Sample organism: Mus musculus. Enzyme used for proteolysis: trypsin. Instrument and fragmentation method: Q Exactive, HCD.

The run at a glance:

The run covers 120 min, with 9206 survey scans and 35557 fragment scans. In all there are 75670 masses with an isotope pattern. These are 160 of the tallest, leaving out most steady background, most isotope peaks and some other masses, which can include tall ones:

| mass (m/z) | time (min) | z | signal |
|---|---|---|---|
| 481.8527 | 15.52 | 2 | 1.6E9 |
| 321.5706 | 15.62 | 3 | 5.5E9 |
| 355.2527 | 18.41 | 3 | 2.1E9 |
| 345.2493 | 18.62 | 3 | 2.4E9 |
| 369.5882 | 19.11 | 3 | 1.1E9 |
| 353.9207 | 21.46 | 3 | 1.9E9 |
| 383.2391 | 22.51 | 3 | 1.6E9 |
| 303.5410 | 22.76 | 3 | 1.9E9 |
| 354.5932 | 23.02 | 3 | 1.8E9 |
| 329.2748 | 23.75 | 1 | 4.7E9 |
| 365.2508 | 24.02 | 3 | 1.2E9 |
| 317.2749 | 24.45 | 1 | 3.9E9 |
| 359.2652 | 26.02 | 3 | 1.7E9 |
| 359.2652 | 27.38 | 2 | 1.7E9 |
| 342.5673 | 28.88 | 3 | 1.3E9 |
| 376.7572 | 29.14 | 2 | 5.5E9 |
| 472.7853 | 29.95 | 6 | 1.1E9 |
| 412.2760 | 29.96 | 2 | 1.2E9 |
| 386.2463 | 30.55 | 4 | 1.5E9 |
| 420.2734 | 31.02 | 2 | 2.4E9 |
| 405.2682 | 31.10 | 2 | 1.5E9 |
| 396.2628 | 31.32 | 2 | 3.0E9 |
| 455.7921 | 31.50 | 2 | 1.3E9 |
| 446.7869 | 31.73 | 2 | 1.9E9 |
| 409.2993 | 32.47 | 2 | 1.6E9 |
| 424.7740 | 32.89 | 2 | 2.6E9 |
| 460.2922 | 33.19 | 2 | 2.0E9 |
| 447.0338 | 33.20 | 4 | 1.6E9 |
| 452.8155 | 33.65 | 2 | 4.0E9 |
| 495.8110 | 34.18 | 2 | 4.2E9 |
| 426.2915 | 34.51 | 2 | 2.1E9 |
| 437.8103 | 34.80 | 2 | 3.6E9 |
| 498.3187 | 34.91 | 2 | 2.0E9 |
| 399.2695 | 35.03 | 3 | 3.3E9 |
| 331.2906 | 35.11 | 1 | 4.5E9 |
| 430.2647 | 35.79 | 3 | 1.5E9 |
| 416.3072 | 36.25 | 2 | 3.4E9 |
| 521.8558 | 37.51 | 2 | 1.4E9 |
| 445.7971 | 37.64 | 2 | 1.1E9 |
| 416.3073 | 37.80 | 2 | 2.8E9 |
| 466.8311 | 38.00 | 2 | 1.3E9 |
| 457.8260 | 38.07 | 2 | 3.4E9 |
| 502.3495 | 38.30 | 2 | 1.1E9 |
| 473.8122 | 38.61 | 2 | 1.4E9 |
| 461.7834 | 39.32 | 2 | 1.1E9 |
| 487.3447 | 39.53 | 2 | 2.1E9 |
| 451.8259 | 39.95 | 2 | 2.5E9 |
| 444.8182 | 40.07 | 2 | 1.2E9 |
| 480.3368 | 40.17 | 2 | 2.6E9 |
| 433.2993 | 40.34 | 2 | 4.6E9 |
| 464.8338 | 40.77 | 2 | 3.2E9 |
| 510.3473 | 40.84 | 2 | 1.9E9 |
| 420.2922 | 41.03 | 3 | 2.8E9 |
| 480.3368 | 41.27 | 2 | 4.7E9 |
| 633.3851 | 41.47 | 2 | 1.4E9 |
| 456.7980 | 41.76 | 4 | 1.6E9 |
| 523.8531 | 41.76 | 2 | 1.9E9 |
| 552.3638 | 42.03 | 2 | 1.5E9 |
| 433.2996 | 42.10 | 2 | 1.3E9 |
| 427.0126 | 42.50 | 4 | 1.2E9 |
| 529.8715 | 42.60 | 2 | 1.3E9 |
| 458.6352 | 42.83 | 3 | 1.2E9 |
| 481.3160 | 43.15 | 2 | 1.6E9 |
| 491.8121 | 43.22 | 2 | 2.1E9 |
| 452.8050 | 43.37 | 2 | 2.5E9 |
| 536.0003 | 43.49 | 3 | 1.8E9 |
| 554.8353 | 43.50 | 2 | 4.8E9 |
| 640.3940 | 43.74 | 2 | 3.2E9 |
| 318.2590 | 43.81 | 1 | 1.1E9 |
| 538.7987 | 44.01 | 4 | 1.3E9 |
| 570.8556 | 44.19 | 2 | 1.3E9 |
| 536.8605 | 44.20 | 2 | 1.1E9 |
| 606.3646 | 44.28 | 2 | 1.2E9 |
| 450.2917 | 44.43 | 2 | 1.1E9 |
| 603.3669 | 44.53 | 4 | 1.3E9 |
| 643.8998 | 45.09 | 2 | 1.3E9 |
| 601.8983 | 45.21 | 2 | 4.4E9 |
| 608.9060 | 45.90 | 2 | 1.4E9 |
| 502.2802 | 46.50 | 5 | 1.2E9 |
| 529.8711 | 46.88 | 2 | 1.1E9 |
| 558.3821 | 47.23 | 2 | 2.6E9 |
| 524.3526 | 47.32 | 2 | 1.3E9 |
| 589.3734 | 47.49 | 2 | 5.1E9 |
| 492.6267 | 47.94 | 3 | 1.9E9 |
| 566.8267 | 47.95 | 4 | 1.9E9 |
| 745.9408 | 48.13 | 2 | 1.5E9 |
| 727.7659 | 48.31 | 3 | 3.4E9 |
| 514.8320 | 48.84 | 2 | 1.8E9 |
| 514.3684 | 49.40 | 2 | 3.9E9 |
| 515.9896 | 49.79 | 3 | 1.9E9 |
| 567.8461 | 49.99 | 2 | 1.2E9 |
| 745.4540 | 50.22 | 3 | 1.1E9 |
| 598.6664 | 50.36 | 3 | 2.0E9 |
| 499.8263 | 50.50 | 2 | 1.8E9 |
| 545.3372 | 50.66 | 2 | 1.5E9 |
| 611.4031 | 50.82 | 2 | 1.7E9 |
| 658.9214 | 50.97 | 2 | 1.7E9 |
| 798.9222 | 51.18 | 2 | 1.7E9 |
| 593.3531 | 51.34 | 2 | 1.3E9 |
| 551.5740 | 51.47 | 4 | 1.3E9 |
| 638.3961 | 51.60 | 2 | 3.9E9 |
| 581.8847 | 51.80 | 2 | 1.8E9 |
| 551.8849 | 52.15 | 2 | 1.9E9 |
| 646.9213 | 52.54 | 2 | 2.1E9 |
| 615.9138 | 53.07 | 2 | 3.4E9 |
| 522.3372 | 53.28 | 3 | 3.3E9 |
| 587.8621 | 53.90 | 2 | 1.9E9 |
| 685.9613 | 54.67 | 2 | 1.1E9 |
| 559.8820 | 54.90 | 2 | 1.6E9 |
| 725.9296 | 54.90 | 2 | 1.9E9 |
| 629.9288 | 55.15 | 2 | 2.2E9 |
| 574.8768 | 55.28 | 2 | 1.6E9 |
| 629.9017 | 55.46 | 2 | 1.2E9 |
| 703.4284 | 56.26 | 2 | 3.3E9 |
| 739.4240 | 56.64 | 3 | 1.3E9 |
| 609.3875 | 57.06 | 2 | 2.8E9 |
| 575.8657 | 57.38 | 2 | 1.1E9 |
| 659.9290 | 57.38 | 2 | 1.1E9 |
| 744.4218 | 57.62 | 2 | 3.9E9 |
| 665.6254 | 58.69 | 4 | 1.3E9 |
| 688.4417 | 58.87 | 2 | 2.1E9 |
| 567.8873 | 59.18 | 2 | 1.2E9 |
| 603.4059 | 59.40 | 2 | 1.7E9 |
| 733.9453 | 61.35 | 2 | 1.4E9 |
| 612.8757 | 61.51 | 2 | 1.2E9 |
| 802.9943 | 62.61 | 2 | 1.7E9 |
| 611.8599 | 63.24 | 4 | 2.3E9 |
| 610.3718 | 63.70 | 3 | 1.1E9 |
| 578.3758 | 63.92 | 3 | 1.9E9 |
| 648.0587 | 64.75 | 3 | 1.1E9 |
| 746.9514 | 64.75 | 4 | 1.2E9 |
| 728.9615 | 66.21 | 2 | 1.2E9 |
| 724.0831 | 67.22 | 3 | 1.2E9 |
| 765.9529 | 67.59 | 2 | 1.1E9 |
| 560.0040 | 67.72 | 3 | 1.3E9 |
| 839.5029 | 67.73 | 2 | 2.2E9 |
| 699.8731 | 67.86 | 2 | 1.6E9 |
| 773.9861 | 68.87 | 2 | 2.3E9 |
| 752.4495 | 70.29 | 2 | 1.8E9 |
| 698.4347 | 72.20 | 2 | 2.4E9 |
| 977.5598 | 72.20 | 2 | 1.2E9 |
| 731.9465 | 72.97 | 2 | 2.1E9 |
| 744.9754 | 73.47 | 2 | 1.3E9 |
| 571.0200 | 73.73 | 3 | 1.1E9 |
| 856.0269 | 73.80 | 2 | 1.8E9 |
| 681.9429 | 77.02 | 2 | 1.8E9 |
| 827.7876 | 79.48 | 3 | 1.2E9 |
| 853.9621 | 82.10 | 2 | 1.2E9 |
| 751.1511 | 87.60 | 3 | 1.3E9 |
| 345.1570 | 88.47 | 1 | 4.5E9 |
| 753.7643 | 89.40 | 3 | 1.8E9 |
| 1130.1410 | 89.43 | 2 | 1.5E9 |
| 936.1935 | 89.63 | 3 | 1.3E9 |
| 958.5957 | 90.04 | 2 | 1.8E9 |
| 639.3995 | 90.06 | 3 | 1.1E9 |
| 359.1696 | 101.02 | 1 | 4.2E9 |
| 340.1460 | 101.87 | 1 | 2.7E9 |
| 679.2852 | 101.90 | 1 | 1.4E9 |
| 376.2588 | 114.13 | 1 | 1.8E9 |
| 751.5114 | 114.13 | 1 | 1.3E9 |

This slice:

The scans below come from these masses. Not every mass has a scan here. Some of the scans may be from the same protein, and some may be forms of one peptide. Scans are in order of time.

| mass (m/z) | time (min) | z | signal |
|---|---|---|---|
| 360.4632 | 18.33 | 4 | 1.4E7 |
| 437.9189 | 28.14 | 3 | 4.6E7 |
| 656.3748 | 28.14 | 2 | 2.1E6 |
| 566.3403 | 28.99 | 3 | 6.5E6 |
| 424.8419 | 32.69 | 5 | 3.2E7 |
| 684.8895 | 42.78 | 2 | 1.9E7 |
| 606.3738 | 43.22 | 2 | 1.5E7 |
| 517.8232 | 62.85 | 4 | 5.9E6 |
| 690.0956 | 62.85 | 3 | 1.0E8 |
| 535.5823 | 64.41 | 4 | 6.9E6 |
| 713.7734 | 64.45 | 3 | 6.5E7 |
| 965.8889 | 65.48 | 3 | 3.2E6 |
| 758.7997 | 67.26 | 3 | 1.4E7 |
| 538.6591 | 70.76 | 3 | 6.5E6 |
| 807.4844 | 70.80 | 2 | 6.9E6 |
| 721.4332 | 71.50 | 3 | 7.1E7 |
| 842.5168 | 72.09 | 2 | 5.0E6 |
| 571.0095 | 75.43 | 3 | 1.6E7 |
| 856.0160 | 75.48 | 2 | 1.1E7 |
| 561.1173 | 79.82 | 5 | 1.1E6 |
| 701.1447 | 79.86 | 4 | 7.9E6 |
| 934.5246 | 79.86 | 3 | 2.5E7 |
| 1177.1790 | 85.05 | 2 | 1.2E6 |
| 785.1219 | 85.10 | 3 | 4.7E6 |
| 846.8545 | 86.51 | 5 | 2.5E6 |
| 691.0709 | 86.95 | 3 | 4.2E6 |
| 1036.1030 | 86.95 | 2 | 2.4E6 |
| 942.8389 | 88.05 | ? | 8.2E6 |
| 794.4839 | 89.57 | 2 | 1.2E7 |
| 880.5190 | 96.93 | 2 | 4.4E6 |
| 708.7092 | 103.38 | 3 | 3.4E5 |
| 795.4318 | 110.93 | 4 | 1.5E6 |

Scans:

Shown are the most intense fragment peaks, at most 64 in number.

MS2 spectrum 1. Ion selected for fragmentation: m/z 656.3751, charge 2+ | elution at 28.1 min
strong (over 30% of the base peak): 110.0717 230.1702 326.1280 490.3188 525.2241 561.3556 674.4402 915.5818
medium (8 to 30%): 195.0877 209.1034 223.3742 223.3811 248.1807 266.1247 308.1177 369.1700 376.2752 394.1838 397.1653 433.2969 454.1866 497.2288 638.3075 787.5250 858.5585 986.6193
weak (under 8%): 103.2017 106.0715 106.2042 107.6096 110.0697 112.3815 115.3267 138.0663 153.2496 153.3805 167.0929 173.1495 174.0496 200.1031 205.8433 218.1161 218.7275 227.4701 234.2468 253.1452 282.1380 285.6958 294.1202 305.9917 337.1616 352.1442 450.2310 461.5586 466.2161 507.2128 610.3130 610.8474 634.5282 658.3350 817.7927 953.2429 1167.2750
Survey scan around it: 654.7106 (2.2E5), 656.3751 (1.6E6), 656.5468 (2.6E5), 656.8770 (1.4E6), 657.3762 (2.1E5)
Matched peaks: {"376.28": "y1 +K(tmt)", "433.30": "y2 +G", "490.32": "y3 +G", "561.36": "y4 +A", "674.44": "y5 +I", "787.53": "y6 +I", "858.56": "y7 +A", "915.58": "y8 +G", "986.62": "y9 +A", "326.13": "b3 +MGH", "397.17": "b4 +A", "454.19": "b5 +G", "525.22": "b6 +A", "638.31": "b7 +I", "308.12": "b3-18", "507.21": "b6-18", "369.17": "a4", "497.23": "a6", "610.31": "a7", "167.09": "int(GH-28)", "195.09": "int(GH)", "200.10": "int(AGA)", "209.10": "int(HA)", "266.12": "int(GHA)", "337.16": "int(HAGA)", "110.07": "imm H", "230.17": "whole tag"}
Sequence: MGHAGAIIAGGK(tmt) (0.99)
From: Succinate--CoA ligase [ADP/GDP-forming] subunit alpha, mitochondrial (Suclg1, Q9WUM5)

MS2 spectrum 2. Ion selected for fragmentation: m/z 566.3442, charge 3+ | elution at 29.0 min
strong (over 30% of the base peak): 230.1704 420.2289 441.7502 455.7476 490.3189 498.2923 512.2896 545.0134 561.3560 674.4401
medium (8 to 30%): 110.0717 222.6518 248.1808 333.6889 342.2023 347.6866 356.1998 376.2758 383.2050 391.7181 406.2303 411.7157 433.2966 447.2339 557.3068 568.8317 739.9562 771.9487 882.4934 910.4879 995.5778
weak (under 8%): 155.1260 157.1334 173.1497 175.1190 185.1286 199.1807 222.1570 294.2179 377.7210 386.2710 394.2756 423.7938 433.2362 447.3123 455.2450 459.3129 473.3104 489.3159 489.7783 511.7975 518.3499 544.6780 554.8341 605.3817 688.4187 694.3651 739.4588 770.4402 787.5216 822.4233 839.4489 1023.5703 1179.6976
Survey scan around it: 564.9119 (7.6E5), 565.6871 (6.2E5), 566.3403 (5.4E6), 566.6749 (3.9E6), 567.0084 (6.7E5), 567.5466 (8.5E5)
Relative to scan 1, the neutral mass is about 385.28 Da heavier. Shared peaks include that scan's y1, y2, y3, y4, y5 and y6. Shifted by that mass: scan 1's b5 to 839.45 (b6 here), b6 to 910.49 (b7 here), b7 to 1023.57 (b8 here).
Matched peaks: {"376.28": "y1 +K(tmt)", "433.30": "y2 +G", "490.32": "y3 +G", "561.36": "y4 +A", "674.44": "y5 +I", "787.52": "y6 +I", "386.27": "b1 +(tmt)-R", "356.20": "b4^2 +MGH", "391.72": "b5^2 +A", "839.45": "b6 +G", "420.23": "b6^2", "910.49": "b7 +A", "455.75": "b7^2", "1023.57": "b8 +I", "512.29": "b8^2", "568.83": "b9^2 +I", "557.31": "b3-17", "694.37": "b4-17", "347.69": "b4-17^2", "383.21": "b5-17^2", "822.42": "b6-17", "411.72": "b6-17^2", "447.23": "b7-17^2", "489.32": "a2", "882.49": "a7", "995.58": "a8", "157.13": "int(AI-28)", "185.13": "int(AI)", "110.07": "imm H", "230.17": "whole tag"}
Sequence: (tmt)-RMGHAGAIIAGGK(tmt) (0.90)
From: Succinate--CoA ligase [ADP/GDP-forming] subunit alpha, mitochondrial (Suclg1, Q9WUM5)

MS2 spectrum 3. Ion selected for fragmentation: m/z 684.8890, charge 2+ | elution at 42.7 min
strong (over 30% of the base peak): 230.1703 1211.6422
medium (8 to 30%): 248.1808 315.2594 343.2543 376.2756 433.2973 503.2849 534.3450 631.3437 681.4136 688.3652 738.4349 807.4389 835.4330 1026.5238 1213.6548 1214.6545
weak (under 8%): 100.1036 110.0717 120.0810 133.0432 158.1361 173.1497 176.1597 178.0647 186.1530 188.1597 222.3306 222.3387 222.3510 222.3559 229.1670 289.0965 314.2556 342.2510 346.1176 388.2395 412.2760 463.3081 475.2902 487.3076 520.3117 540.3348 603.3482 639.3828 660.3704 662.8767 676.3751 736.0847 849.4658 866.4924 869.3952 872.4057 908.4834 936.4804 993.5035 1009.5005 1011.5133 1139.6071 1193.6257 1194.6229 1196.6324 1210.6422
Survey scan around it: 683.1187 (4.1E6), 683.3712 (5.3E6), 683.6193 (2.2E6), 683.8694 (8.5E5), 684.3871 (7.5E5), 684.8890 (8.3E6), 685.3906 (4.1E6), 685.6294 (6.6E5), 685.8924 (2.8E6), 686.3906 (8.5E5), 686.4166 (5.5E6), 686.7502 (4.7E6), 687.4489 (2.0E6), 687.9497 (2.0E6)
Matched peaks: {"376.28": "y1 +K(tmt)", "433.30": "y2 +G", "534.35": "y3 +T", "681.41": "y4 +F", "738.43": "y5 +G", "866.49": "y6 +Q", "1026.52": "y7 +C(cam)", "343.25": "b1 +(tmt)-I", "503.28": "b2 +C(cam)", "631.34": "b3 +Q", "688.37": "b4 +G", "835.43": "b5 +F", "936.48": "b6 +T", "993.50": "b7 +G", "849.47": "y6-17", "1009.50": "y7-17", "315.26": "a1", "475.29": "a2", "603.35": "a3", "660.37": "a4", "807.44": "a5", "908.48": "a6", "676.38": "p-17^2", "289.10": "int(C(cam)Q)", "346.12": "int(C(cam)QG)", "120.08": "imm F", "133.04": "imm C(cam)", "230.17": "whole tag"}
Sequence: (tmt)-IC(cam)QGFTGK(tmt) (0.99)
From: Succinate--CoA ligase [ADP/GDP-forming] subunit alpha, mitochondrial (Suclg1, Q9WUM5)

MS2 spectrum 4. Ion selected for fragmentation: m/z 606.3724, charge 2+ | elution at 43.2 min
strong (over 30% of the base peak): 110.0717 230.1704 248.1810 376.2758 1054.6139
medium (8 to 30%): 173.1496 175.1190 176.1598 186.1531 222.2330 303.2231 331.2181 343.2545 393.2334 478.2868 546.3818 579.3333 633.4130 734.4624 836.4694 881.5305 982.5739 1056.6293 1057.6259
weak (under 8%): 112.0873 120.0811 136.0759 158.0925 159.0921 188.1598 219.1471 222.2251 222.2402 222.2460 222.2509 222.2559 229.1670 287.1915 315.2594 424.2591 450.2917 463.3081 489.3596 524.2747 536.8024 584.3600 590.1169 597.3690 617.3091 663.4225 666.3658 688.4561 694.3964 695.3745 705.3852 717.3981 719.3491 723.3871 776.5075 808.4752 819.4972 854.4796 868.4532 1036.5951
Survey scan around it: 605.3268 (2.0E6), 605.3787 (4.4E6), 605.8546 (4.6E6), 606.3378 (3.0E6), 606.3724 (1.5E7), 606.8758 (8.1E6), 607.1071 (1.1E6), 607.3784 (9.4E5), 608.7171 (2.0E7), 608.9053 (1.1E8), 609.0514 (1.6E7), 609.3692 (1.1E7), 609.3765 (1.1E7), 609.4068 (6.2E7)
Matched peaks: {"376.28": "y1 +K(tmt)", "489.36": "y2 +L", "546.38": "y3 +G", "633.41": "y4 +S", "734.46": "y5 +T", "881.53": "y6 +F", "331.22": "b1 +(tmt)-T", "478.29": "b2 +F", "579.33": "b3 +T", "666.37": "b4 +S", "723.39": "b5 +G", "836.47": "b6 +L", "303.22": "a1", "450.29": "a2", "808.48": "a6", "597.37": "p-18^2", "120.08": "imm F", "230.17": "whole tag"}
Sequence: (tmt)-TFTSGLK(tmt) (0.99)
From: Succinate--CoA ligase [ADP-forming] subunit beta, mitochondrial (Sucla2, Q9Z2I9)

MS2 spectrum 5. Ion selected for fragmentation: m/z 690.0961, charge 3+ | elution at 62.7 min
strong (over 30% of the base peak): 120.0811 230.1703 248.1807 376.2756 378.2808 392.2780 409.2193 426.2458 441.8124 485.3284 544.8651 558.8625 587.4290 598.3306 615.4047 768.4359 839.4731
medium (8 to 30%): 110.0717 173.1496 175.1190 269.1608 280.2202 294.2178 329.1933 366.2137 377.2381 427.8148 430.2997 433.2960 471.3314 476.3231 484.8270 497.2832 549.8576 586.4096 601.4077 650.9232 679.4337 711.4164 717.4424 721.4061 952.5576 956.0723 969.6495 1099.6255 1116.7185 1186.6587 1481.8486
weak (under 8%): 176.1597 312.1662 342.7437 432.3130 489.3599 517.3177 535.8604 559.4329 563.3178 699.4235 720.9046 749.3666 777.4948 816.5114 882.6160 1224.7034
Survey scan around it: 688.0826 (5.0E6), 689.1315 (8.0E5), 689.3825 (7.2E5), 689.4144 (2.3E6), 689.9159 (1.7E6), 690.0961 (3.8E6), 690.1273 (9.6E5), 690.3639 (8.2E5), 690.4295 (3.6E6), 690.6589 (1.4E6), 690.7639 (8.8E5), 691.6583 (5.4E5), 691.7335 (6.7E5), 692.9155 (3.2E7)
Matched peaks: {"175.12": "y1 +R", "329.19": "y3 +PG", "426.25": "y4 +P", "497.28": "y5 +A", "598.33": "y6 +T", "711.42": "y7 +I", "768.44": "y8 +G", "839.47": "y9 +A", "952.56": "y10 +I", "1099.63": "y11 +F", "1186.66": "y12 +S", "1481.85": "y15 +PVV", "587.43": "b1 +(tmt)-K(tmt)", "294.22": "b1^2", "342.74": "b2^2 +P", "392.28": "b3^2 +V", "882.62": "b4 +V", "441.81": "b4^2", "969.65": "b5 +S", "485.33": "b5^2", "1116.72": "b6 +F", "558.86": "b6^2", "615.40": "b7^2 +I", "650.92": "b8^2 +A", "679.43": "b9^2 +G", "312.17": "y3-17", "409.22": "y4-17", "433.30": "b4-17^2", "476.32": "b5-18^2", "549.86": "b6-18^2", "777.49": "b11-18^2", "559.43": "a1", "120.08": "imm F", "230.17": "whole tag"}
Sequence: (tmt)-K(tmt)PVVSFIAGITAPPGR (0.99)
From: Succinate--CoA ligase [ADP/GDP-forming] subunit alpha, mitochondrial (Suclg1, Q9WUM5)

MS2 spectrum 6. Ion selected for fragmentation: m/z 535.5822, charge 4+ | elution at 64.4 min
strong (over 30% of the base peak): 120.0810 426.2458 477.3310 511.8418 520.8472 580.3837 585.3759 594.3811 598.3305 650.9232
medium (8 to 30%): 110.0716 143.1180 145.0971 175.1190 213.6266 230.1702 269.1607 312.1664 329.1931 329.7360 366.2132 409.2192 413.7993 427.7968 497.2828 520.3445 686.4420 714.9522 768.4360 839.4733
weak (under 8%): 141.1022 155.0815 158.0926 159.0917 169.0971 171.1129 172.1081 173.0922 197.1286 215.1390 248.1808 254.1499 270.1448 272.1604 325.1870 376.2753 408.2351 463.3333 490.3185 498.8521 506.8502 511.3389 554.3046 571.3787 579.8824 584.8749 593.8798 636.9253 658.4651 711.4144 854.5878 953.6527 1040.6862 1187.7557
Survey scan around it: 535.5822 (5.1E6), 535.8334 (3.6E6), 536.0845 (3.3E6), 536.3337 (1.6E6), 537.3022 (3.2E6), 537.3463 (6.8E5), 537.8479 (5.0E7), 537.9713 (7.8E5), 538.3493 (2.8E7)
Against scan 5, the neutral mass is about 71.03 Da heavier. The peaks in common include that scan's y1, y3, y4, y5, y6, y7, y8 and y9. Shifted by that mass, divided by the ion's charge: scan 5's b1 to 658.47 (b2 here), b1^2 to 329.74 (b2^2 here), b3^2 to 427.80 (b4^2 here), b4 to 953.65 (b5 here), b4^2 to 477.33 (b5^2 here).
Matched peaks: {"175.12": "y1 +R", "329.19": "y3 +PG", "426.25": "y4 +P", "213.63": "y4^2", "497.28": "y5 +A", "598.33": "y6 +T", "711.41": "y7 +I", "768.44": "y8 +G", "839.47": "y9 +A", "658.47": "b2 +(tmt)-AK(tmt)", "329.74": "b2^2", "854.59": "b4 +PV", "427.80": "b4^2", "953.65": "b5 +V", "477.33": "b5^2", "1040.69": "b6 +S", "520.85": "b6^2", "1187.76": "b7 +F", "594.38": "b7^2", "650.92": "b8^2 +I", "686.44": "b9^2 +A", "714.95": "b10^2 +G", "158.09": "y1-17", "312.17": "y3-17", "408.24": "y4-18", "409.22": "y4-17", "511.84": "b6-18^2", "585.38": "b7-18^2", "141.10": "int(AP-28)", "143.12": "int(GI-28)", "145.10": "int(TA-28)", "155.08": "int(PG)", "169.10": "int(AP)", "171.11": "int(GI)", "173.09": "int(TA)", "197.13": "int(PV)", "215.14": "int(IT)", "254.15": "int(GIT-18)", "270.14": "int(TAP)", "272.16": "int(GIT)", "120.08": "imm F", "230.17": "whole tag"}
Sequence: (tmt)-AK(tmt)PVVSFIAGITAPPGR (0.99)
From: Succinate--CoA ligase [ADP/GDP-forming] subunit alpha, mitochondrial (Suclg1, Q9WUM5)

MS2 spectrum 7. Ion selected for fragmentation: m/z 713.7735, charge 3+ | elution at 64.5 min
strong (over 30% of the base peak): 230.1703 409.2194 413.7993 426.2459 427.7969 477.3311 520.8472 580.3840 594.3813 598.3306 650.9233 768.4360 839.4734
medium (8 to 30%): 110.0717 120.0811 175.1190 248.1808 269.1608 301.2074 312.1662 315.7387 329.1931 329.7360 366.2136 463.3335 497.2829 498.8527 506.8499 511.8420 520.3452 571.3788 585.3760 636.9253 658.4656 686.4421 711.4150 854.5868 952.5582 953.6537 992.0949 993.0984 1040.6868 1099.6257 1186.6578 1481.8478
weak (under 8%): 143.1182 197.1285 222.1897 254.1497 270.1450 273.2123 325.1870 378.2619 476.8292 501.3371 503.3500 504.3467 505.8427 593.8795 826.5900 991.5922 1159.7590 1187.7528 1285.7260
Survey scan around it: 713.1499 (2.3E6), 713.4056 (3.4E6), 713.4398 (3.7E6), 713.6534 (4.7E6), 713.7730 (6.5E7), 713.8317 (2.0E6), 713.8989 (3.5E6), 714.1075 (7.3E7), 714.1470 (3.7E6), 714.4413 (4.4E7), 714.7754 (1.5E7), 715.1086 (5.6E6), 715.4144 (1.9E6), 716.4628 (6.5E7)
Same neutral mass as scan 6, in a different charge state and at about the same time. The peaks in common include that scan's y1, y3, y4, y5, y6, y7, y8 and y9.
Matched peaks: {"175.12": "y1 +R", "329.19": "y3 +PG", "426.25": "y4 +P", "497.28": "y5 +A", "598.33": "y6 +T", "711.42": "y7 +I", "768.44": "y8 +G", "839.47": "y9 +A", "952.56": "y10 +I", "1099.63": "y11 +F", "1186.66": "y12 +S", "1285.73": "y13 +V", "1481.85": "y15 +PV", "301.21": "b1 +(tmt)-A", "658.47": "b2 +K(tmt)", "329.74": "b2^2", "378.26": "b3^2 +P", "854.59": "b4 +V", "427.80": "b4^2", "953.65": "b5 +V", "477.33": "b5^2", "1040.69": "b6 +S", "520.85": "b6^2", "1187.75": "b7 +F", "594.38": "b7^2", "650.92": "b8^2 +I", "686.44": "b9^2 +A", "312.17": "y3-17", "409.22": "y4-17", "511.84": "b6-18^2", "585.38": "b7-18^2", "273.21": "a1", "826.59": "a4", "1159.76": "a7", "197.13": "int(PV)", "270.15": "int(TAP)", "120.08": "imm F", "230.17": "whole tag"}
Sequence: (tmt)-AK(tmt)PVVSFIAGITAPPGR (0.99)
From: Succinate--CoA ligase [ADP/GDP-forming] subunit alpha, mitochondrial (Suclg1, Q9WUM5)

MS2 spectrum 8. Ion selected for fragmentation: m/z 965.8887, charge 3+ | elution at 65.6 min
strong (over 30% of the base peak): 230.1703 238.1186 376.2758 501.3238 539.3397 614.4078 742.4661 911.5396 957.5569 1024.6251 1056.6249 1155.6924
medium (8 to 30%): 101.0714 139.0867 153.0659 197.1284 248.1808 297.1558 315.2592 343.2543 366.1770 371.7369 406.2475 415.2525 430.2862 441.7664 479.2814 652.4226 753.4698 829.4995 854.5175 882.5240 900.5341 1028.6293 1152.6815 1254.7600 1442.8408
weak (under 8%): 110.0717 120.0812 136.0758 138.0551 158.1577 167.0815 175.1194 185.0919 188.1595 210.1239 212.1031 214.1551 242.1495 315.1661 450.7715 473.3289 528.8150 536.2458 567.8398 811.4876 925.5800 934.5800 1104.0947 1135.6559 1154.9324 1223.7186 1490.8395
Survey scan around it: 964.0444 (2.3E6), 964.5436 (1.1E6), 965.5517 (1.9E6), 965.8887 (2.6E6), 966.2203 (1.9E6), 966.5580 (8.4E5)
Matched peaks: {"376.28": "y1 +K(tmt)", "539.34": "y2 +Y", "652.42": "y3 +I", "753.47": "y4 +T", "854.52": "y5 +T", "911.54": "y6 +G", "1024.63": "y7 +L", "1152.68": "y8 +Q", "1223.72": "y9 +A", "343.25": "b1 +(tmt)-I", "430.29": "b2 +S", "501.32": "b3 +A", "614.41": "b4 +L", "742.47": "b5 +Q", "829.50": "b6 +S", "900.53": "b7 +A", "957.56": "b8 +G", "1056.62": "b9 +V", "1155.69": "b10 +V", "1254.76": "b11 +V", "1135.66": "y8-17", "567.84": "y8-18^2", "1490.84": "y12-64", "811.49": "b6-18", "882.52": "b7-18", "315.26": "a1", "473.33": "a3", "1028.63": "a9", "167.08": "int(SP-18)", "185.09": "int(SP)", "214.16": "int(LQ-28)", "242.15": "int(LQ)", "297.16": "int(PAQ)", "315.17": "int(SAGV)", "101.07": "imm Q", "136.08": "imm Y", "230.17": "whole tag"}
Sequence: (tmt)-ISALQSAGVVVSM(ox)SPAQLGTTIYK(tmt) (0.90)
From: Succinate--CoA ligase [ADP/GDP-forming] subunit alpha, mitochondrial (Suclg1, Q9WUM5)

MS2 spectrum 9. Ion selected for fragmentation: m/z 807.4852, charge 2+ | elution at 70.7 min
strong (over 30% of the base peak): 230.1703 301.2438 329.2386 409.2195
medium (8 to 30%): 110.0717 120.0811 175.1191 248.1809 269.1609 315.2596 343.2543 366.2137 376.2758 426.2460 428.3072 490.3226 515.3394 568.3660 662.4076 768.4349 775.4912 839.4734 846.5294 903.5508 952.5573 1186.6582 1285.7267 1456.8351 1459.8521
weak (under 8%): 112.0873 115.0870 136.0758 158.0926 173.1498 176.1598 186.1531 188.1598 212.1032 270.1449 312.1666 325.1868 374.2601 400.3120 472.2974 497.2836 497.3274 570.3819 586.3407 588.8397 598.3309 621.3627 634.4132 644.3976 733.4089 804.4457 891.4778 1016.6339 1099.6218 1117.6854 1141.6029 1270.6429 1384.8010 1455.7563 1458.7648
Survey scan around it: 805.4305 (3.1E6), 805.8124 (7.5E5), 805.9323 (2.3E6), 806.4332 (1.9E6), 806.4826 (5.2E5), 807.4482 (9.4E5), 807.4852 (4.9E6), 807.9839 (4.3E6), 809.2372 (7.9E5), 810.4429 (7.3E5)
Compared with scan 5, the neutral mass is about 454.31 Da lighter. Recurring here: scan 5's y4, y5, y6, y8, y9, y10, y11 and y12. Moved by the same mass: that scan's b4 to 428.31 (b2 here), b5 to 515.34 (b3 here), b6 to 662.41 (b4 here).
Matched peaks: {"175.12": "y1 +R", "426.25": "y4 +PPG", "497.28": "y5 +A", "598.33": "y6 +T", "768.43": "y8 +GI", "839.47": "y9 +A", "952.56": "y10 +I", "1099.62": "y11 +F", "1186.66": "y12 +S", "1285.73": "y13 +V", "329.24": "b1 +(tmt)-V", "428.31": "b2 +V", "515.34": "b3 +S", "662.41": "b4 +F", "775.49": "b5 +I", "846.53": "b6 +A", "903.55": "b7 +G", "1016.63": "b8 +I", "1117.69": "b9 +T", "158.09": "y1-17", "312.17": "y3-17", "409.22": "y4-17", "497.33": "b3-18", "644.40": "b4-18", "301.24": "a1", "400.31": "a2", "634.41": "a4", "270.14": "int(TAP)", "112.09": "imm R-17", "120.08": "imm F", "230.17": "whole tag"}
Sequence: (tmt)-VVSFIAGITAPPGR (0.99)
From: Succinate--CoA ligase [ADP/GDP-forming] subunit alpha, mitochondrial (Suclg1, Q9WUM5)

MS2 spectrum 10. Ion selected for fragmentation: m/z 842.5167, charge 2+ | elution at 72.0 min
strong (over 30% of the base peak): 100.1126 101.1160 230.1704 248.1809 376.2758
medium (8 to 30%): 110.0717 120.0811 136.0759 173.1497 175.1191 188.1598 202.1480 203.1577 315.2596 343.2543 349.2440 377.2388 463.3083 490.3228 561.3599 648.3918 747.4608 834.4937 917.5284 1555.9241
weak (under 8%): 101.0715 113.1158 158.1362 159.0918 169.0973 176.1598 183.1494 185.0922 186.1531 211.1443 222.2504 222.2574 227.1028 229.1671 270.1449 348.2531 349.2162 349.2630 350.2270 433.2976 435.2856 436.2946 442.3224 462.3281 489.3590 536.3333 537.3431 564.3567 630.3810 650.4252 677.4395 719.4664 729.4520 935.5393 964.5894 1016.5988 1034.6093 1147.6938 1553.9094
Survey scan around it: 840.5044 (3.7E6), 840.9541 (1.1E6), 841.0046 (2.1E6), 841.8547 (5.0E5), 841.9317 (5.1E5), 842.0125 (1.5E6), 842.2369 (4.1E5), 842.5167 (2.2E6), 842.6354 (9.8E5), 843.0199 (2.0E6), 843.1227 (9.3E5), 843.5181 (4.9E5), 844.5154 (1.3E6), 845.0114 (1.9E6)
Matched peaks: none
Sequence: no confident match

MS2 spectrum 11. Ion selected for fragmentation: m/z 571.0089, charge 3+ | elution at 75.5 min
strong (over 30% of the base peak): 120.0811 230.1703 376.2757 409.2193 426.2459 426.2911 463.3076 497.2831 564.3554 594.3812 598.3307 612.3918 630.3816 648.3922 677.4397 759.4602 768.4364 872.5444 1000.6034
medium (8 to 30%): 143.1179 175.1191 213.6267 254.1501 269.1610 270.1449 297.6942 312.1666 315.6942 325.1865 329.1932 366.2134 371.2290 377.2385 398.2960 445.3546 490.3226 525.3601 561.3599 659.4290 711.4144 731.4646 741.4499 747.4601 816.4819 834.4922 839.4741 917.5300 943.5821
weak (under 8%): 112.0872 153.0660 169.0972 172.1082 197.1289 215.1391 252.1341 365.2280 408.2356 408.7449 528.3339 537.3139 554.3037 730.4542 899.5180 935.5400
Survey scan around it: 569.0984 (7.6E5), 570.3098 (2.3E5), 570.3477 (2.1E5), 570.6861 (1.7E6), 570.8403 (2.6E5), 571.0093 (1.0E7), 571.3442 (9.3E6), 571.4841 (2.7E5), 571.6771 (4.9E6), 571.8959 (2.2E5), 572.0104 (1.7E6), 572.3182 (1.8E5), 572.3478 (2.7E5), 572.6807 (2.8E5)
Relative to scan 9, the neutral mass is about 97.05 Da heavier. Recurring here: that scan's y1, y4, y5, y6, y8 and y9. Moved by the same mass: scan 9's b1 to 426.29 (b2 here), b2 to 525.36 (b3 here), b3 to 612.39 (b4 here), b4 to 759.46 (b5 here), b5 to 872.54 (b6 here).
Matched peaks: {"175.12": "y1 +R", "329.19": "y3 +PG", "426.25": "y4 +P", "213.63": "y4^2", "497.28": "y5 +A", "598.33": "y6 +T", "711.41": "y7 +I", "768.44": "y8 +G", "839.47": "y9 +A", "426.29": "b2 +(tmt)-PV", "525.36": "b3 +V", "612.39": "b4 +S", "759.46": "b5 +F", "872.54": "b6 +I", "943.58": "b7 +A", "1000.60": "b8 +G", "312.17": "y3-17", "408.24": "y4-18", "409.22": "y4-17", "935.54": "y10-17", "594.38": "b4-18", "741.45": "b5-18", "398.30": "a2", "731.46": "a5", "169.10": "int(AP)", "197.13": "int(IT-18)", "215.14": "int(IT)", "252.13": "int(PPG)", "270.14": "int(TAP)", "112.09": "imm R-17", "120.08": "imm F", "230.17": "whole tag"}
Sequence: (tmt)-PVVSFIAGITAPPGR (0.99)
From: Succinate--CoA ligase [ADP/GDP-forming] subunit alpha, mitochondrial (Suclg1, Q9WUM5)

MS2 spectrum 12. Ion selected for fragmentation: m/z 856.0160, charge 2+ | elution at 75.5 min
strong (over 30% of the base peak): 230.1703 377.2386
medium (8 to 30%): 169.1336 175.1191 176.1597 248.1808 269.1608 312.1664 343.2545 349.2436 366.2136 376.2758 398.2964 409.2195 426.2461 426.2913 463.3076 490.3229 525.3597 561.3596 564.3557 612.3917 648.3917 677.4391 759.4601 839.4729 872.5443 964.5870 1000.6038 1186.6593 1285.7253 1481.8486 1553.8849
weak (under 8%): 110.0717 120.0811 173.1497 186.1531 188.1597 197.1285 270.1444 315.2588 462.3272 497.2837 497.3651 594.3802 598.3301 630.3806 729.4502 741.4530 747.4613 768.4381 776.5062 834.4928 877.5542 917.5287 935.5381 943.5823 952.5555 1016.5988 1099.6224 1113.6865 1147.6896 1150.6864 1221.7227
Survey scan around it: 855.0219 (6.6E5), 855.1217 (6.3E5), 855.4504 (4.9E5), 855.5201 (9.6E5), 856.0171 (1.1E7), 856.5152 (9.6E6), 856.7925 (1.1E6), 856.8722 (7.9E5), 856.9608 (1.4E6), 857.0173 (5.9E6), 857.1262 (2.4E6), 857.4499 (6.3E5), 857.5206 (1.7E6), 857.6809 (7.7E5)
Same neutral mass as scan 11, in a different charge state and at about the same time. Shared peaks include scan 11's b7, b8, y1, y4, y5, y6, y8 and y9.
Matched peaks: {"175.12": "y1 +R", "426.25": "y4 +PPG", "497.28": "y5 +A", "598.33": "y6 +T", "768.44": "y8 +GI", "839.47": "y9 +A", "952.56": "y10 +I", "1099.62": "y11 +F", "1186.66": "y12 +S", "1285.73": "y13 +V", "426.29": "b2 +(tmt)-PV", "525.36": "b3 +V", "612.39": "b4 +S", "759.46": "b5 +F", "872.54": "b6 +I", "943.58": "b7 +A", "1000.60": "b8 +G", "1113.69": "b9 +I", "312.17": "y3-17", "409.22": "y4-17", "935.54": "y10-17", "594.38": "b4-18", "741.45": "b5-18", "398.30": "a2", "497.37": "a3", "270.14": "int(TAP)", "120.08": "imm F", "230.17": "whole tag"}
Sequence: (tmt)-PVVSFIAGITAPPGR (0.90)
From: Succinate--CoA ligase [ADP/GDP-forming] subunit alpha, mitochondrial (Suclg1, Q9WUM5)

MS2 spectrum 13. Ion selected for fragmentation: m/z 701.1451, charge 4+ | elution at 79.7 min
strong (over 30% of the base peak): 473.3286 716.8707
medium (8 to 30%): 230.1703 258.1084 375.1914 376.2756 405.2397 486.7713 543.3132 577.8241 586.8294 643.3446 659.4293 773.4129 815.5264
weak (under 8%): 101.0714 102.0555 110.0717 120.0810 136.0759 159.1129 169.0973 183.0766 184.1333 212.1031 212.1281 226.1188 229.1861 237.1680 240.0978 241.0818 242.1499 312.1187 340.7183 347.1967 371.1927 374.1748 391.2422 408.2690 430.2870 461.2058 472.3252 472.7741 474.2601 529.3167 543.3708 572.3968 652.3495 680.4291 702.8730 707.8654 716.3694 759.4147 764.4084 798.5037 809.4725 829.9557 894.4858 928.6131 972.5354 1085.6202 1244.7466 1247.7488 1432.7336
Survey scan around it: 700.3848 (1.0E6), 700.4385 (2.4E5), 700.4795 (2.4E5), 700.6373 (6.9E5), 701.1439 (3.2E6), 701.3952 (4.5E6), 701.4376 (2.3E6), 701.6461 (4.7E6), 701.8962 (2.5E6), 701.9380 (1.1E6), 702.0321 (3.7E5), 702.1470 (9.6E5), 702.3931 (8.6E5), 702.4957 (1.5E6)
Matched peaks: {"376.28": "y1 +K(tmt)", "473.33": "y2 +P", "237.17": "y2^2", "572.40": "y3 +V", "659.43": "y4 +S", "815.53": "y6 +GV", "430.29": "b2 +(tmt)-LS", "543.37": "b3 +L", "680.43": "b4 +H", "340.72": "b4^2", "809.47": "b5 +E", "405.24": "b5^2", "972.54": "b6 +Y", "486.77": "b6^2", "1085.62": "b7 +L", "543.31": "b7^2", "586.83": "b8^2 +S", "652.35": "b9^2 +M", "1432.73": "b10 +E", "716.87": "b10^2", "773.41": "b11^2 +L", "829.96": "b12^2 +L", "577.82": "b8-18^2", "643.34": "b9-18^2", "707.87": "b10-18^2", "764.41": "b11-18^2", "240.10": "int(QE-18)", "242.15": "int(LQ)", "258.11": "int(QE)", "371.19": "int(LQE)", "374.17": "int(MEL)", "461.21": "int(LSME)", "101.07": "imm Q", "102.06": "imm E", "110.07": "imm H", "136.08": "imm Y", "230.17": "whole tag"}
Sequence: (tmt)-LSLHEYLSMELLQEAGVSVPK(tmt) (0.99)
From: Succinate--CoA ligase [ADP-forming] subunit beta, mitochondrial (Sucla2, Q9Z2I9)

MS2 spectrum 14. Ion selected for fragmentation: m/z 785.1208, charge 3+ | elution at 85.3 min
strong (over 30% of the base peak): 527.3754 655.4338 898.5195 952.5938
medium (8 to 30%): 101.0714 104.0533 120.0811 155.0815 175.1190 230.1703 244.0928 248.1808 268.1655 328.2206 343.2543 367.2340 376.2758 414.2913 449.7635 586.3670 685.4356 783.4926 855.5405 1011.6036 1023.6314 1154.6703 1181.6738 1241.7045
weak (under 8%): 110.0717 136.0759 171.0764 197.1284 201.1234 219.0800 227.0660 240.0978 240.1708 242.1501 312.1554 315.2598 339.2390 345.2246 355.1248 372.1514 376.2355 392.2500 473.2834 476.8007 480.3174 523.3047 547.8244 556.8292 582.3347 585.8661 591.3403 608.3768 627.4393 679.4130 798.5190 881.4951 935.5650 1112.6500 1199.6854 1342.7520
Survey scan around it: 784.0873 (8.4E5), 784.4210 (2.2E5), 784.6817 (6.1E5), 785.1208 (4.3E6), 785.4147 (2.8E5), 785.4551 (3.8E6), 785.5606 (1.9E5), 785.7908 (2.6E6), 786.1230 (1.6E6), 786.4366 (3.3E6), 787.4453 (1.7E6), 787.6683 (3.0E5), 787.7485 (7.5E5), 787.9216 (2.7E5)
Matched peaks: {"175.12": "y1 +R", "345.22": "y3 +AV", "473.28": "y4 +Q", "586.37": "y5 +I", "685.44": "y6 +V", "798.52": "y7 +L", "855.54": "y8 +G", "952.59": "y9 +P", "476.80": "y9^2", "1023.63": "y10 +A", "1154.67": "y11 +M", "1241.70": "y12 +S", "1342.75": "y13 +T", "343.25": "b1 +(tmt)-L", "414.29": "b2 +A", "527.38": "b3 +L", "655.43": "b4 +Q", "783.49": "b5 +Q", "898.52": "b6 +D", "1011.60": "b7 +L", "1112.65": "b8 +T", "1199.69": "b9 +S", "935.57": "y9-17", "881.50": "b6-17", "1181.67": "b9-18", "315.26": "a1", "627.44": "a4", "155.08": "int(PG)", "219.08": "int(SM)", "242.15": "int(LQ)", "244.09": "int(QD)", "268.17": "int(PGL)", "367.23": "int(PGLV)", "372.15": "int(QQD)", "480.32": "int(PGLVI)", "608.38": "int(PGLVIQ)", "101.07": "imm Q", "104.05": "imm M", "230.17": "whole tag"}
Sequence: (tmt)-LALQQDLTSMAPGLVIQAVR (0.99)
From: Erlin-2 (Erlin2, Q8BFZ9)

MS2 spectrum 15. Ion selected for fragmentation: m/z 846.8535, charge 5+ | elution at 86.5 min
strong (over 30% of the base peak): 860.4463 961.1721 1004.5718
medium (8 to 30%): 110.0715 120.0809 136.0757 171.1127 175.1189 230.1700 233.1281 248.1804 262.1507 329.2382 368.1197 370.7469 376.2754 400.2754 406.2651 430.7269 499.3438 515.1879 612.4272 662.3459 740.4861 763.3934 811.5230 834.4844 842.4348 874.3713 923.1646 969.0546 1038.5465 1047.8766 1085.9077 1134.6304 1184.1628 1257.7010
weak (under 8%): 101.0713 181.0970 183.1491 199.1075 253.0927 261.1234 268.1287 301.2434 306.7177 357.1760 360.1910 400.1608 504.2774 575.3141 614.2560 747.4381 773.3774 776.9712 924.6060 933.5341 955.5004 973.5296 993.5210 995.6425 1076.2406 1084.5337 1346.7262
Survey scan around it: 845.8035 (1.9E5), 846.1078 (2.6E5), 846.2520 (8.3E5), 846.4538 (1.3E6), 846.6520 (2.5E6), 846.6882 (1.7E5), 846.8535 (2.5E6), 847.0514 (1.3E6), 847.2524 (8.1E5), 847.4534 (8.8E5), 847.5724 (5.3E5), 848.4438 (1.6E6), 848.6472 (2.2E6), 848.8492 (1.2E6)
Matched peaks: {"175.12": "y1 +R", "262.15": "y2 +S", "504.28": "y4 +LE", "575.31": "y5 +A", "662.35": "y6 +S", "763.39": "y7 +T", "860.45": "y8 +P", "430.73": "y8^2", "973.53": "y9 +I", "1346.73": "y12 +PYL", "329.24": "b1 +(tmt)-V", "400.28": "b2 +A", "499.34": "b3 +V", "612.43": "b4 +L", "740.49": "b5 +Q", "811.52": "b6 +A", "924.61": "b7 +L", "995.64": "b8 +A", "776.97": "b13^2", "834.48": "b14^2 +D", "933.53": "b16^2 +PT", "969.05": "b17^2 +A", "1004.57": "b18^2 +A", "1134.63": "b20^2 +PY", "1184.16": "b21^2 +V", "1257.70": "b22^2 +F", "961.17": "b25^3 +HDD", "993.52": "b26^3 +P", "1047.88": "b27^3 +Y", "842.43": "y8-18", "301.24": "a1", "171.11": "int(AV)", "181.10": "int(PT-18)", "199.11": "int(PT)", "233.13": "int(PY-28)", "253.09": "int(HD)", "261.12": "int(PY)", "357.18": "int(PTSA)", "360.19": "int(PYV)", "368.12": "int(HDD)", "400.16": "int(FHD)", "515.19": "int(FHDD)", "101.07": "imm Q", "110.07": "imm H", "120.08": "imm F", "136.08": "imm Y", "230.17": "whole tag"}
Sequence: (tmt)-VAVLQALASTVNRDPTAAPYVFHDDPYLIPTSALESR at M+3 (0.99)
From: Small ribosomal subunit protein mS39 (Ptcd3, Q14C51)

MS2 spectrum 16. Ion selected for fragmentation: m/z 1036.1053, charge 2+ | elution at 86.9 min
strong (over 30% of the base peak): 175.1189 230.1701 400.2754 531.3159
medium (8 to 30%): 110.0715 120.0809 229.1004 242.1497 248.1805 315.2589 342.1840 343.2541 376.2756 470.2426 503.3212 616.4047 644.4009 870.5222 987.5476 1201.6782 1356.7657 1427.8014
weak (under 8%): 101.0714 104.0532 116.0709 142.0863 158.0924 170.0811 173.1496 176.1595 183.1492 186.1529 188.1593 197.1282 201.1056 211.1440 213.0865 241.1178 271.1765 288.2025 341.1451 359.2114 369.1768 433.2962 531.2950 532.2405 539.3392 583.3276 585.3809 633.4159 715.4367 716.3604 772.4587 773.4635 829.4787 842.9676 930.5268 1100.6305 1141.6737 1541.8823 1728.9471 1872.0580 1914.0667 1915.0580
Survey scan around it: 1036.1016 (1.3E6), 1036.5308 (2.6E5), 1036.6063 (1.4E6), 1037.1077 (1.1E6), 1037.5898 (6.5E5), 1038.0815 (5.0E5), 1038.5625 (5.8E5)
Matched peaks: {"175.12": "y1 +R", "288.20": "y2 +I", "773.46": "y6", "870.52": "y7 +P", "1141.67": "y10 +GIT", "1356.77": "y13 +GGT", "1427.80": "y14 +A", "1728.95": "y17 +GMI", "343.25": "b1 +(tmt)-L", "400.28": "b2 +G", "531.32": "b3 +M", "644.40": "b4 +I", "715.44": "b5 +A", "772.46": "b6 +G", "829.48": "b7 +G", "930.53": "b8 +T", "987.55": "b9 +G", "1100.63": "b10 +I", "1201.68": "b11 +T", "158.09": "y1-17", "271.18": "y2-17", "315.26": "a1", "503.32": "a3", "616.40": "a4", "201.11": "int(PM-28)", "229.10": "int(PM)", "242.15": "int(LQ)", "342.18": "int(PML)", "470.24": "int(PMLQ)", "583.33": "int(PMLQL)", "101.07": "imm Q", "104.05": "imm M", "230.17": "whole tag"}
Sequence: (tmt)-LGMIAGGTGITPMLQLIR (0.99)
From: NADH-cytochrome b5 reductase 1 (Cyb5r1, Q9DB73) (or a close relative)

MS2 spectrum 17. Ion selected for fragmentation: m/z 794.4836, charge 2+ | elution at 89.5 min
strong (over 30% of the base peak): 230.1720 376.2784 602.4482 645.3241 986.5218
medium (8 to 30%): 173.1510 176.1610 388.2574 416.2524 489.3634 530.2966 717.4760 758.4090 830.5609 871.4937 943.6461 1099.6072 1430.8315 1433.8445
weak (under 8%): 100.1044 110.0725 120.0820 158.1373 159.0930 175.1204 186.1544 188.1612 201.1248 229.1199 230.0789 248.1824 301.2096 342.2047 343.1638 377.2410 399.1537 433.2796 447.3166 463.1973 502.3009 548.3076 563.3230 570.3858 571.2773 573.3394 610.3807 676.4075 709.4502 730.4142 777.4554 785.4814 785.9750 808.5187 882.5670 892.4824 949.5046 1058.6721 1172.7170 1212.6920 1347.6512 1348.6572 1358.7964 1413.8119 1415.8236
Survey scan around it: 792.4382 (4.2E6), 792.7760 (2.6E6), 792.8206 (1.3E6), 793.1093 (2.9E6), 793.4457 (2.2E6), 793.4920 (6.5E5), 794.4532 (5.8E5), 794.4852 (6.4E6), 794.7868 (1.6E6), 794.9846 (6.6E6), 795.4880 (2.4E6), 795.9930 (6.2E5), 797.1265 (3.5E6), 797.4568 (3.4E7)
Matched peaks: {"376.28": "y1 +K(tmt)", "489.36": "y2 +L", "602.45": "y3 +L", "717.48": "y4 +D", "830.56": "y5 +L", "943.65": "y6 +I", "1058.67": "y7 +D", "1172.72": "y8 +N", "416.25": "b1 +(tmt)-W", "530.30": "b2 +N", "645.32": "b3 +D", "758.41": "b4 +I", "871.49": "b5 +L", "986.52": "b6 +D", "1099.61": "b7 +L", "1212.69": "b8 +L", "388.26": "a1", "502.30": "a2", "730.41": "a4", "785.48": "p-18^2", "785.98": "p-17^2", "201.12": "int(DI-28)", "229.12": "int(DI)", "230.08": "int(ND)", "342.20": "int(DIL)", "343.16": "int(NDI)", "159.09": "imm W", "230.17": "whole tag"}
Sequence: (tmt)-WNDILDLLK(tmt) (0.99)
From: Small ribosomal subunit protein mS39 (Ptcd3, Q14C51)

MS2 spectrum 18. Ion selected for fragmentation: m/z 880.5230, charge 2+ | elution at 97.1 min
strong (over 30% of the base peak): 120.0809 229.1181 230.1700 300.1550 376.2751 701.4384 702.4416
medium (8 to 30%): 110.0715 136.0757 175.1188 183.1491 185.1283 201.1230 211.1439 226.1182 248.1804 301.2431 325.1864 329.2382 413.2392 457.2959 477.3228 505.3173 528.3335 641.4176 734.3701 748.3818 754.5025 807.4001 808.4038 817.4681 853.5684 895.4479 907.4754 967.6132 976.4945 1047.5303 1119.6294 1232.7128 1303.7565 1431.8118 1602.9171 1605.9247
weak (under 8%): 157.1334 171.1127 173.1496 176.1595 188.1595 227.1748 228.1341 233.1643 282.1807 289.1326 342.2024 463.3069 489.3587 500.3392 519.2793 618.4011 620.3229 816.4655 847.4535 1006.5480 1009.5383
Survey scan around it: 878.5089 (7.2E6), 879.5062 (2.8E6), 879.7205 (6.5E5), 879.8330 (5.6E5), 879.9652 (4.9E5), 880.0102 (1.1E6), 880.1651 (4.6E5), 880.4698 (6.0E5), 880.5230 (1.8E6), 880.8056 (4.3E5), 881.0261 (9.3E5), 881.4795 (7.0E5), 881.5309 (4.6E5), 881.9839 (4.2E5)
Matched peaks: {"175.12": "y1 +R", "907.48": "y8", "1006.55": "y9 +V", "1119.63": "y10 +L", "1232.71": "y11 +I", "1303.76": "y12 +A", "1431.81": "y13 +Q", "329.24": "b1 +(tmt)-V", "457.30": "b2 +Q", "528.33": "b3 +A", "641.42": "b4 +I", "754.50": "b5 +L", "853.57": "b6 +V", "967.61": "b7 +N", "289.13": "y2-17", "301.24": "a1", "500.34": "a3", "228.13": "int(GGI)", "120.08": "imm F", "230.17": "whole tag"}
Sequence: (tmt)-VQAILVNIFGGIMR (0.99)
From: Succinate--CoA ligase [ADP-forming] subunit beta, mitochondrial (Sucla2, Q9Z2I9)

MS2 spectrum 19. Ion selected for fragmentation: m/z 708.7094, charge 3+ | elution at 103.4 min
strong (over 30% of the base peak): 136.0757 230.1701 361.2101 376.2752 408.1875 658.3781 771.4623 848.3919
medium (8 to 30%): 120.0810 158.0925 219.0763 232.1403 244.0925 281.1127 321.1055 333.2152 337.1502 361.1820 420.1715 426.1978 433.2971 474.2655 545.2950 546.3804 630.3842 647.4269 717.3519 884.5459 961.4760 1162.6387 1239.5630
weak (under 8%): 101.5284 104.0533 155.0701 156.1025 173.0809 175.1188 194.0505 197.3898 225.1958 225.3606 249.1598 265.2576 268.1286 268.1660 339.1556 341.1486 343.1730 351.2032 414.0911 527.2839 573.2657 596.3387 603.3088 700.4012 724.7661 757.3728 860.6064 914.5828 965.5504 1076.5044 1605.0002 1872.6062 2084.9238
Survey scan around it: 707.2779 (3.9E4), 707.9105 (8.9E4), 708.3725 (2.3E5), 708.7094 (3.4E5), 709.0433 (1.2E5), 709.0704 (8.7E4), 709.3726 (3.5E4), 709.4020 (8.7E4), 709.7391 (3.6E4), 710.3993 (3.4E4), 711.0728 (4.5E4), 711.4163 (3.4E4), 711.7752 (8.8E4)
Matched peaks: {"175.12": "y1 +R", "232.14": "y2 +G", "361.18": "y3 +E", "474.27": "y4 +L", "603.31": "y5 +E", "717.35": "y6 +N", "848.39": "y7 +M", "961.48": "y8 +I", "1076.50": "y9 +D", "1239.56": "y10 +Y", "361.21": "b1 +(tmt)-M", "545.30": "b3 +PS", "658.38": "b4 +L", "771.46": "b5 +I", "884.55": "b6 +I", "1162.64": "b8 +YD", "158.09": "y1-17", "343.17": "y3-18", "527.28": "b3-18", "333.22": "a1", "630.38": "a4", "244.09": "int(NE)", "104.05": "imm M", "136.08": "imm Y", "230.17": "whole tag"}
Sequence: (tmt)-MPSLIIYDIMNELEGR at M+1 (0.99)
From: Small ribosomal subunit protein mS39 (Ptcd3, Q14C51)

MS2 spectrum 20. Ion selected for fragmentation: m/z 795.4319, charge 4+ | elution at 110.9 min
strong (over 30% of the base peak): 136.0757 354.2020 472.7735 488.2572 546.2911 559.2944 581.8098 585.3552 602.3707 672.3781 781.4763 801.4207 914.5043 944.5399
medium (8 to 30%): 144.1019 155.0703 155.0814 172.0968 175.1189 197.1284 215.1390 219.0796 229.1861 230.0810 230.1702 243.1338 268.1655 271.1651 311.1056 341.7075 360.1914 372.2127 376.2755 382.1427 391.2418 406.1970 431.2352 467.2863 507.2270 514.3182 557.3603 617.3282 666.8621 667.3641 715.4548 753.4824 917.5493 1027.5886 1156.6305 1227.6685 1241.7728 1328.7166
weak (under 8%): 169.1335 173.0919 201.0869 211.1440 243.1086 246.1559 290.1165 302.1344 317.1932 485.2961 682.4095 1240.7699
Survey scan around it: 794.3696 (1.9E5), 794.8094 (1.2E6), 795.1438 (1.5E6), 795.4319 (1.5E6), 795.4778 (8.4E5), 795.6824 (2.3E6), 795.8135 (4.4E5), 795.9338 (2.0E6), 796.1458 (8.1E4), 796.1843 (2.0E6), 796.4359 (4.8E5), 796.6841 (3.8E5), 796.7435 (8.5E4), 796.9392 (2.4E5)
Matched peaks: {"175.12": "y1 +R", "246.16": "y2 +A", "317.19": "y3 +A", "431.24": "y4 +N", "488.26": "y5 +G", "559.29": "y6 +A", "672.38": "y7 +L", "801.42": "y8 +E", "914.50": "y9 +L", "1027.59": "y10 +I", "1156.63": "y11 +E", "1227.67": "y12 +A", "1328.72": "y13 +T", "514.32": "b4", "585.36": "b5 +A", "682.41": "b6 +P", "781.48": "b7 +V", "944.54": "b8 +Y", "557.36": "a5", "753.48": "a7", "155.08": "int(TA-18)", "169.13": "int(PV-28)", "173.09": "int(TA)", "197.13": "int(PV)", "201.09": "int(AE)", "215.14": "int(LT)", "219.08": "int(M(ox)A)", "243.11": "int(AGN)", "243.13": "int(LE)", "268.17": "int(APV)", "290.12": "int(M(ox)AA)", "302.13": "int(TAE)", "311.11": "int(YM(ox))", "360.19": "int(PVY)", "382.14": "int(YM(ox)A)", "406.20": "int(LEY)", "507.23": "int(PVYM(ox))", "136.08": "imm Y", "230.17": "whole tag"}
Sequence: (tmt)-VGAGAPVYM(ox)AAVLEYLTAEILELAGNAAR (0.99)
From: Histone H2A type 2-A (Hist2h2aa1, Q6GSS7) (or a close relative)

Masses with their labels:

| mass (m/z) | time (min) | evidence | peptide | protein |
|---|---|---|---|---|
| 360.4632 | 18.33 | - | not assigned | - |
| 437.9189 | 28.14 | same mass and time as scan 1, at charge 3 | MGHAGAIIAGGK(tmt) | Suclg1 |
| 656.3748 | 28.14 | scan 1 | MGHAGAIIAGGK(tmt) | Suclg1 |
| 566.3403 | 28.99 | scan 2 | (tmt)-RMGHAGAIIAGGK(tmt) | Suclg1 |
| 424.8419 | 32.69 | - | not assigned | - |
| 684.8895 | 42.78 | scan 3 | (tmt)-IC(cam)QGFTGK(tmt) | Suclg1 |
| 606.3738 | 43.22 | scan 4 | (tmt)-TFTSGLK(tmt) | Sucla2 |
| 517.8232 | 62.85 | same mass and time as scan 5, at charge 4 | (tmt)-K(tmt)PVVSFIAGITAPPGR | Suclg1 |
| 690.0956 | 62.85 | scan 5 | (tmt)-K(tmt)PVVSFIAGITAPPGR | Suclg1 |
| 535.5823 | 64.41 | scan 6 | (tmt)-AK(tmt)PVVSFIAGITAPPGR | Suclg1 |
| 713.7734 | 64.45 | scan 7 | (tmt)-AK(tmt)PVVSFIAGITAPPGR | Suclg1 |
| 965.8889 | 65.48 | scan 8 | (tmt)-ISALQSAGVVVSM(ox)SPAQLGTTIYK(tmt) | Suclg1 |
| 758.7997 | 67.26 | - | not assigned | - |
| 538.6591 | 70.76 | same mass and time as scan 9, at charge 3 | (tmt)-VVSFIAGITAPPGR | Suclg1 |
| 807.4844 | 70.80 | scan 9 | (tmt)-VVSFIAGITAPPGR | Suclg1 |
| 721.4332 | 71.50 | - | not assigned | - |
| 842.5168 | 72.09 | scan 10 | not assigned | - |
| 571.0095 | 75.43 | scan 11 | (tmt)-PVVSFIAGITAPPGR | Suclg1 |
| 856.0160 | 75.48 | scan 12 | (tmt)-PVVSFIAGITAPPGR | Suclg1 |
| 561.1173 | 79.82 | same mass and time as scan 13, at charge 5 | (tmt)-LSLHEYLSMELLQEAGVSVPK(tmt) | Sucla2 |
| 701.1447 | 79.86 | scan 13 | (tmt)-LSLHEYLSMELLQEAGVSVPK(tmt) | Sucla2 |
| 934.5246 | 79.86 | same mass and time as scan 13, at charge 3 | (tmt)-LSLHEYLSMELLQEAGVSVPK(tmt) | Sucla2 |
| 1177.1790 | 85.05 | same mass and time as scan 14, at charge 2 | (tmt)-LALQQDLTSMAPGLVIQAVR | Erlin2 |
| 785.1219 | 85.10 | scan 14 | (tmt)-LALQQDLTSMAPGLVIQAVR | Erlin2 |
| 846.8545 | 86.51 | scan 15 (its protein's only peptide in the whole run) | (tmt)-VAVLQALASTVNRDPTAAPYVFHDDPYLIPTSALESR at M+3 | Ptcd3 (rests on one peptide) |
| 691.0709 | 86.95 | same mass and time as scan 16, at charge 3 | (tmt)-LGMIAGGTGITPMLQLIR | Cyb5r1 (or a close relative) |
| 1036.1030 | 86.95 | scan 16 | (tmt)-LGMIAGGTGITPMLQLIR | Cyb5r1 (or a close relative) |
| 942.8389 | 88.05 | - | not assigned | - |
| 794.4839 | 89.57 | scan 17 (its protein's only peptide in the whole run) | (tmt)-WNDILDLLK(tmt) | Ptcd3 (rests on one peptide) |
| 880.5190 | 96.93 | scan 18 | (tmt)-VQAILVNIFGGIMR | Sucla2 |
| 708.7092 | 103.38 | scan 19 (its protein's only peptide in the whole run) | (tmt)-MPSLIIYDIMNELEGR at M+1 | Ptcd3 (rests on one peptide) |
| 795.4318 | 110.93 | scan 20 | (tmt)-VGAGAPVYM(ox)AAVLEYLTAEILELAGNAAR | Hist2h2aa1 (or a close relative) |

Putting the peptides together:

- Scans 1, 2, 3, 5, 6, 7, 8, 9, 11 and 12: 8 peptides of Succinate--CoA ligase [ADP/GDP-forming] subunit alpha, mitochondrial (Suclg1, Q9WUM5). These scans cover residues 59-66, 279-308 and 315-338 of its 346 residues.
- Scans 4, 13 and 18: 3 peptides of Succinate--CoA ligase [ADP-forming] subunit beta, mitochondrial (Sucla2, Q9Z2I9). These scans cover residues 53-73, 110-116 and 370-383 of its 463 residues.
- Scans 15, 17 and 19: 3 peptides of Small ribosomal subunit protein mS39 (Ptcd3, Q14C51). These scans cover residues 69-105, 312-320 and 388-403 of its 685 residues.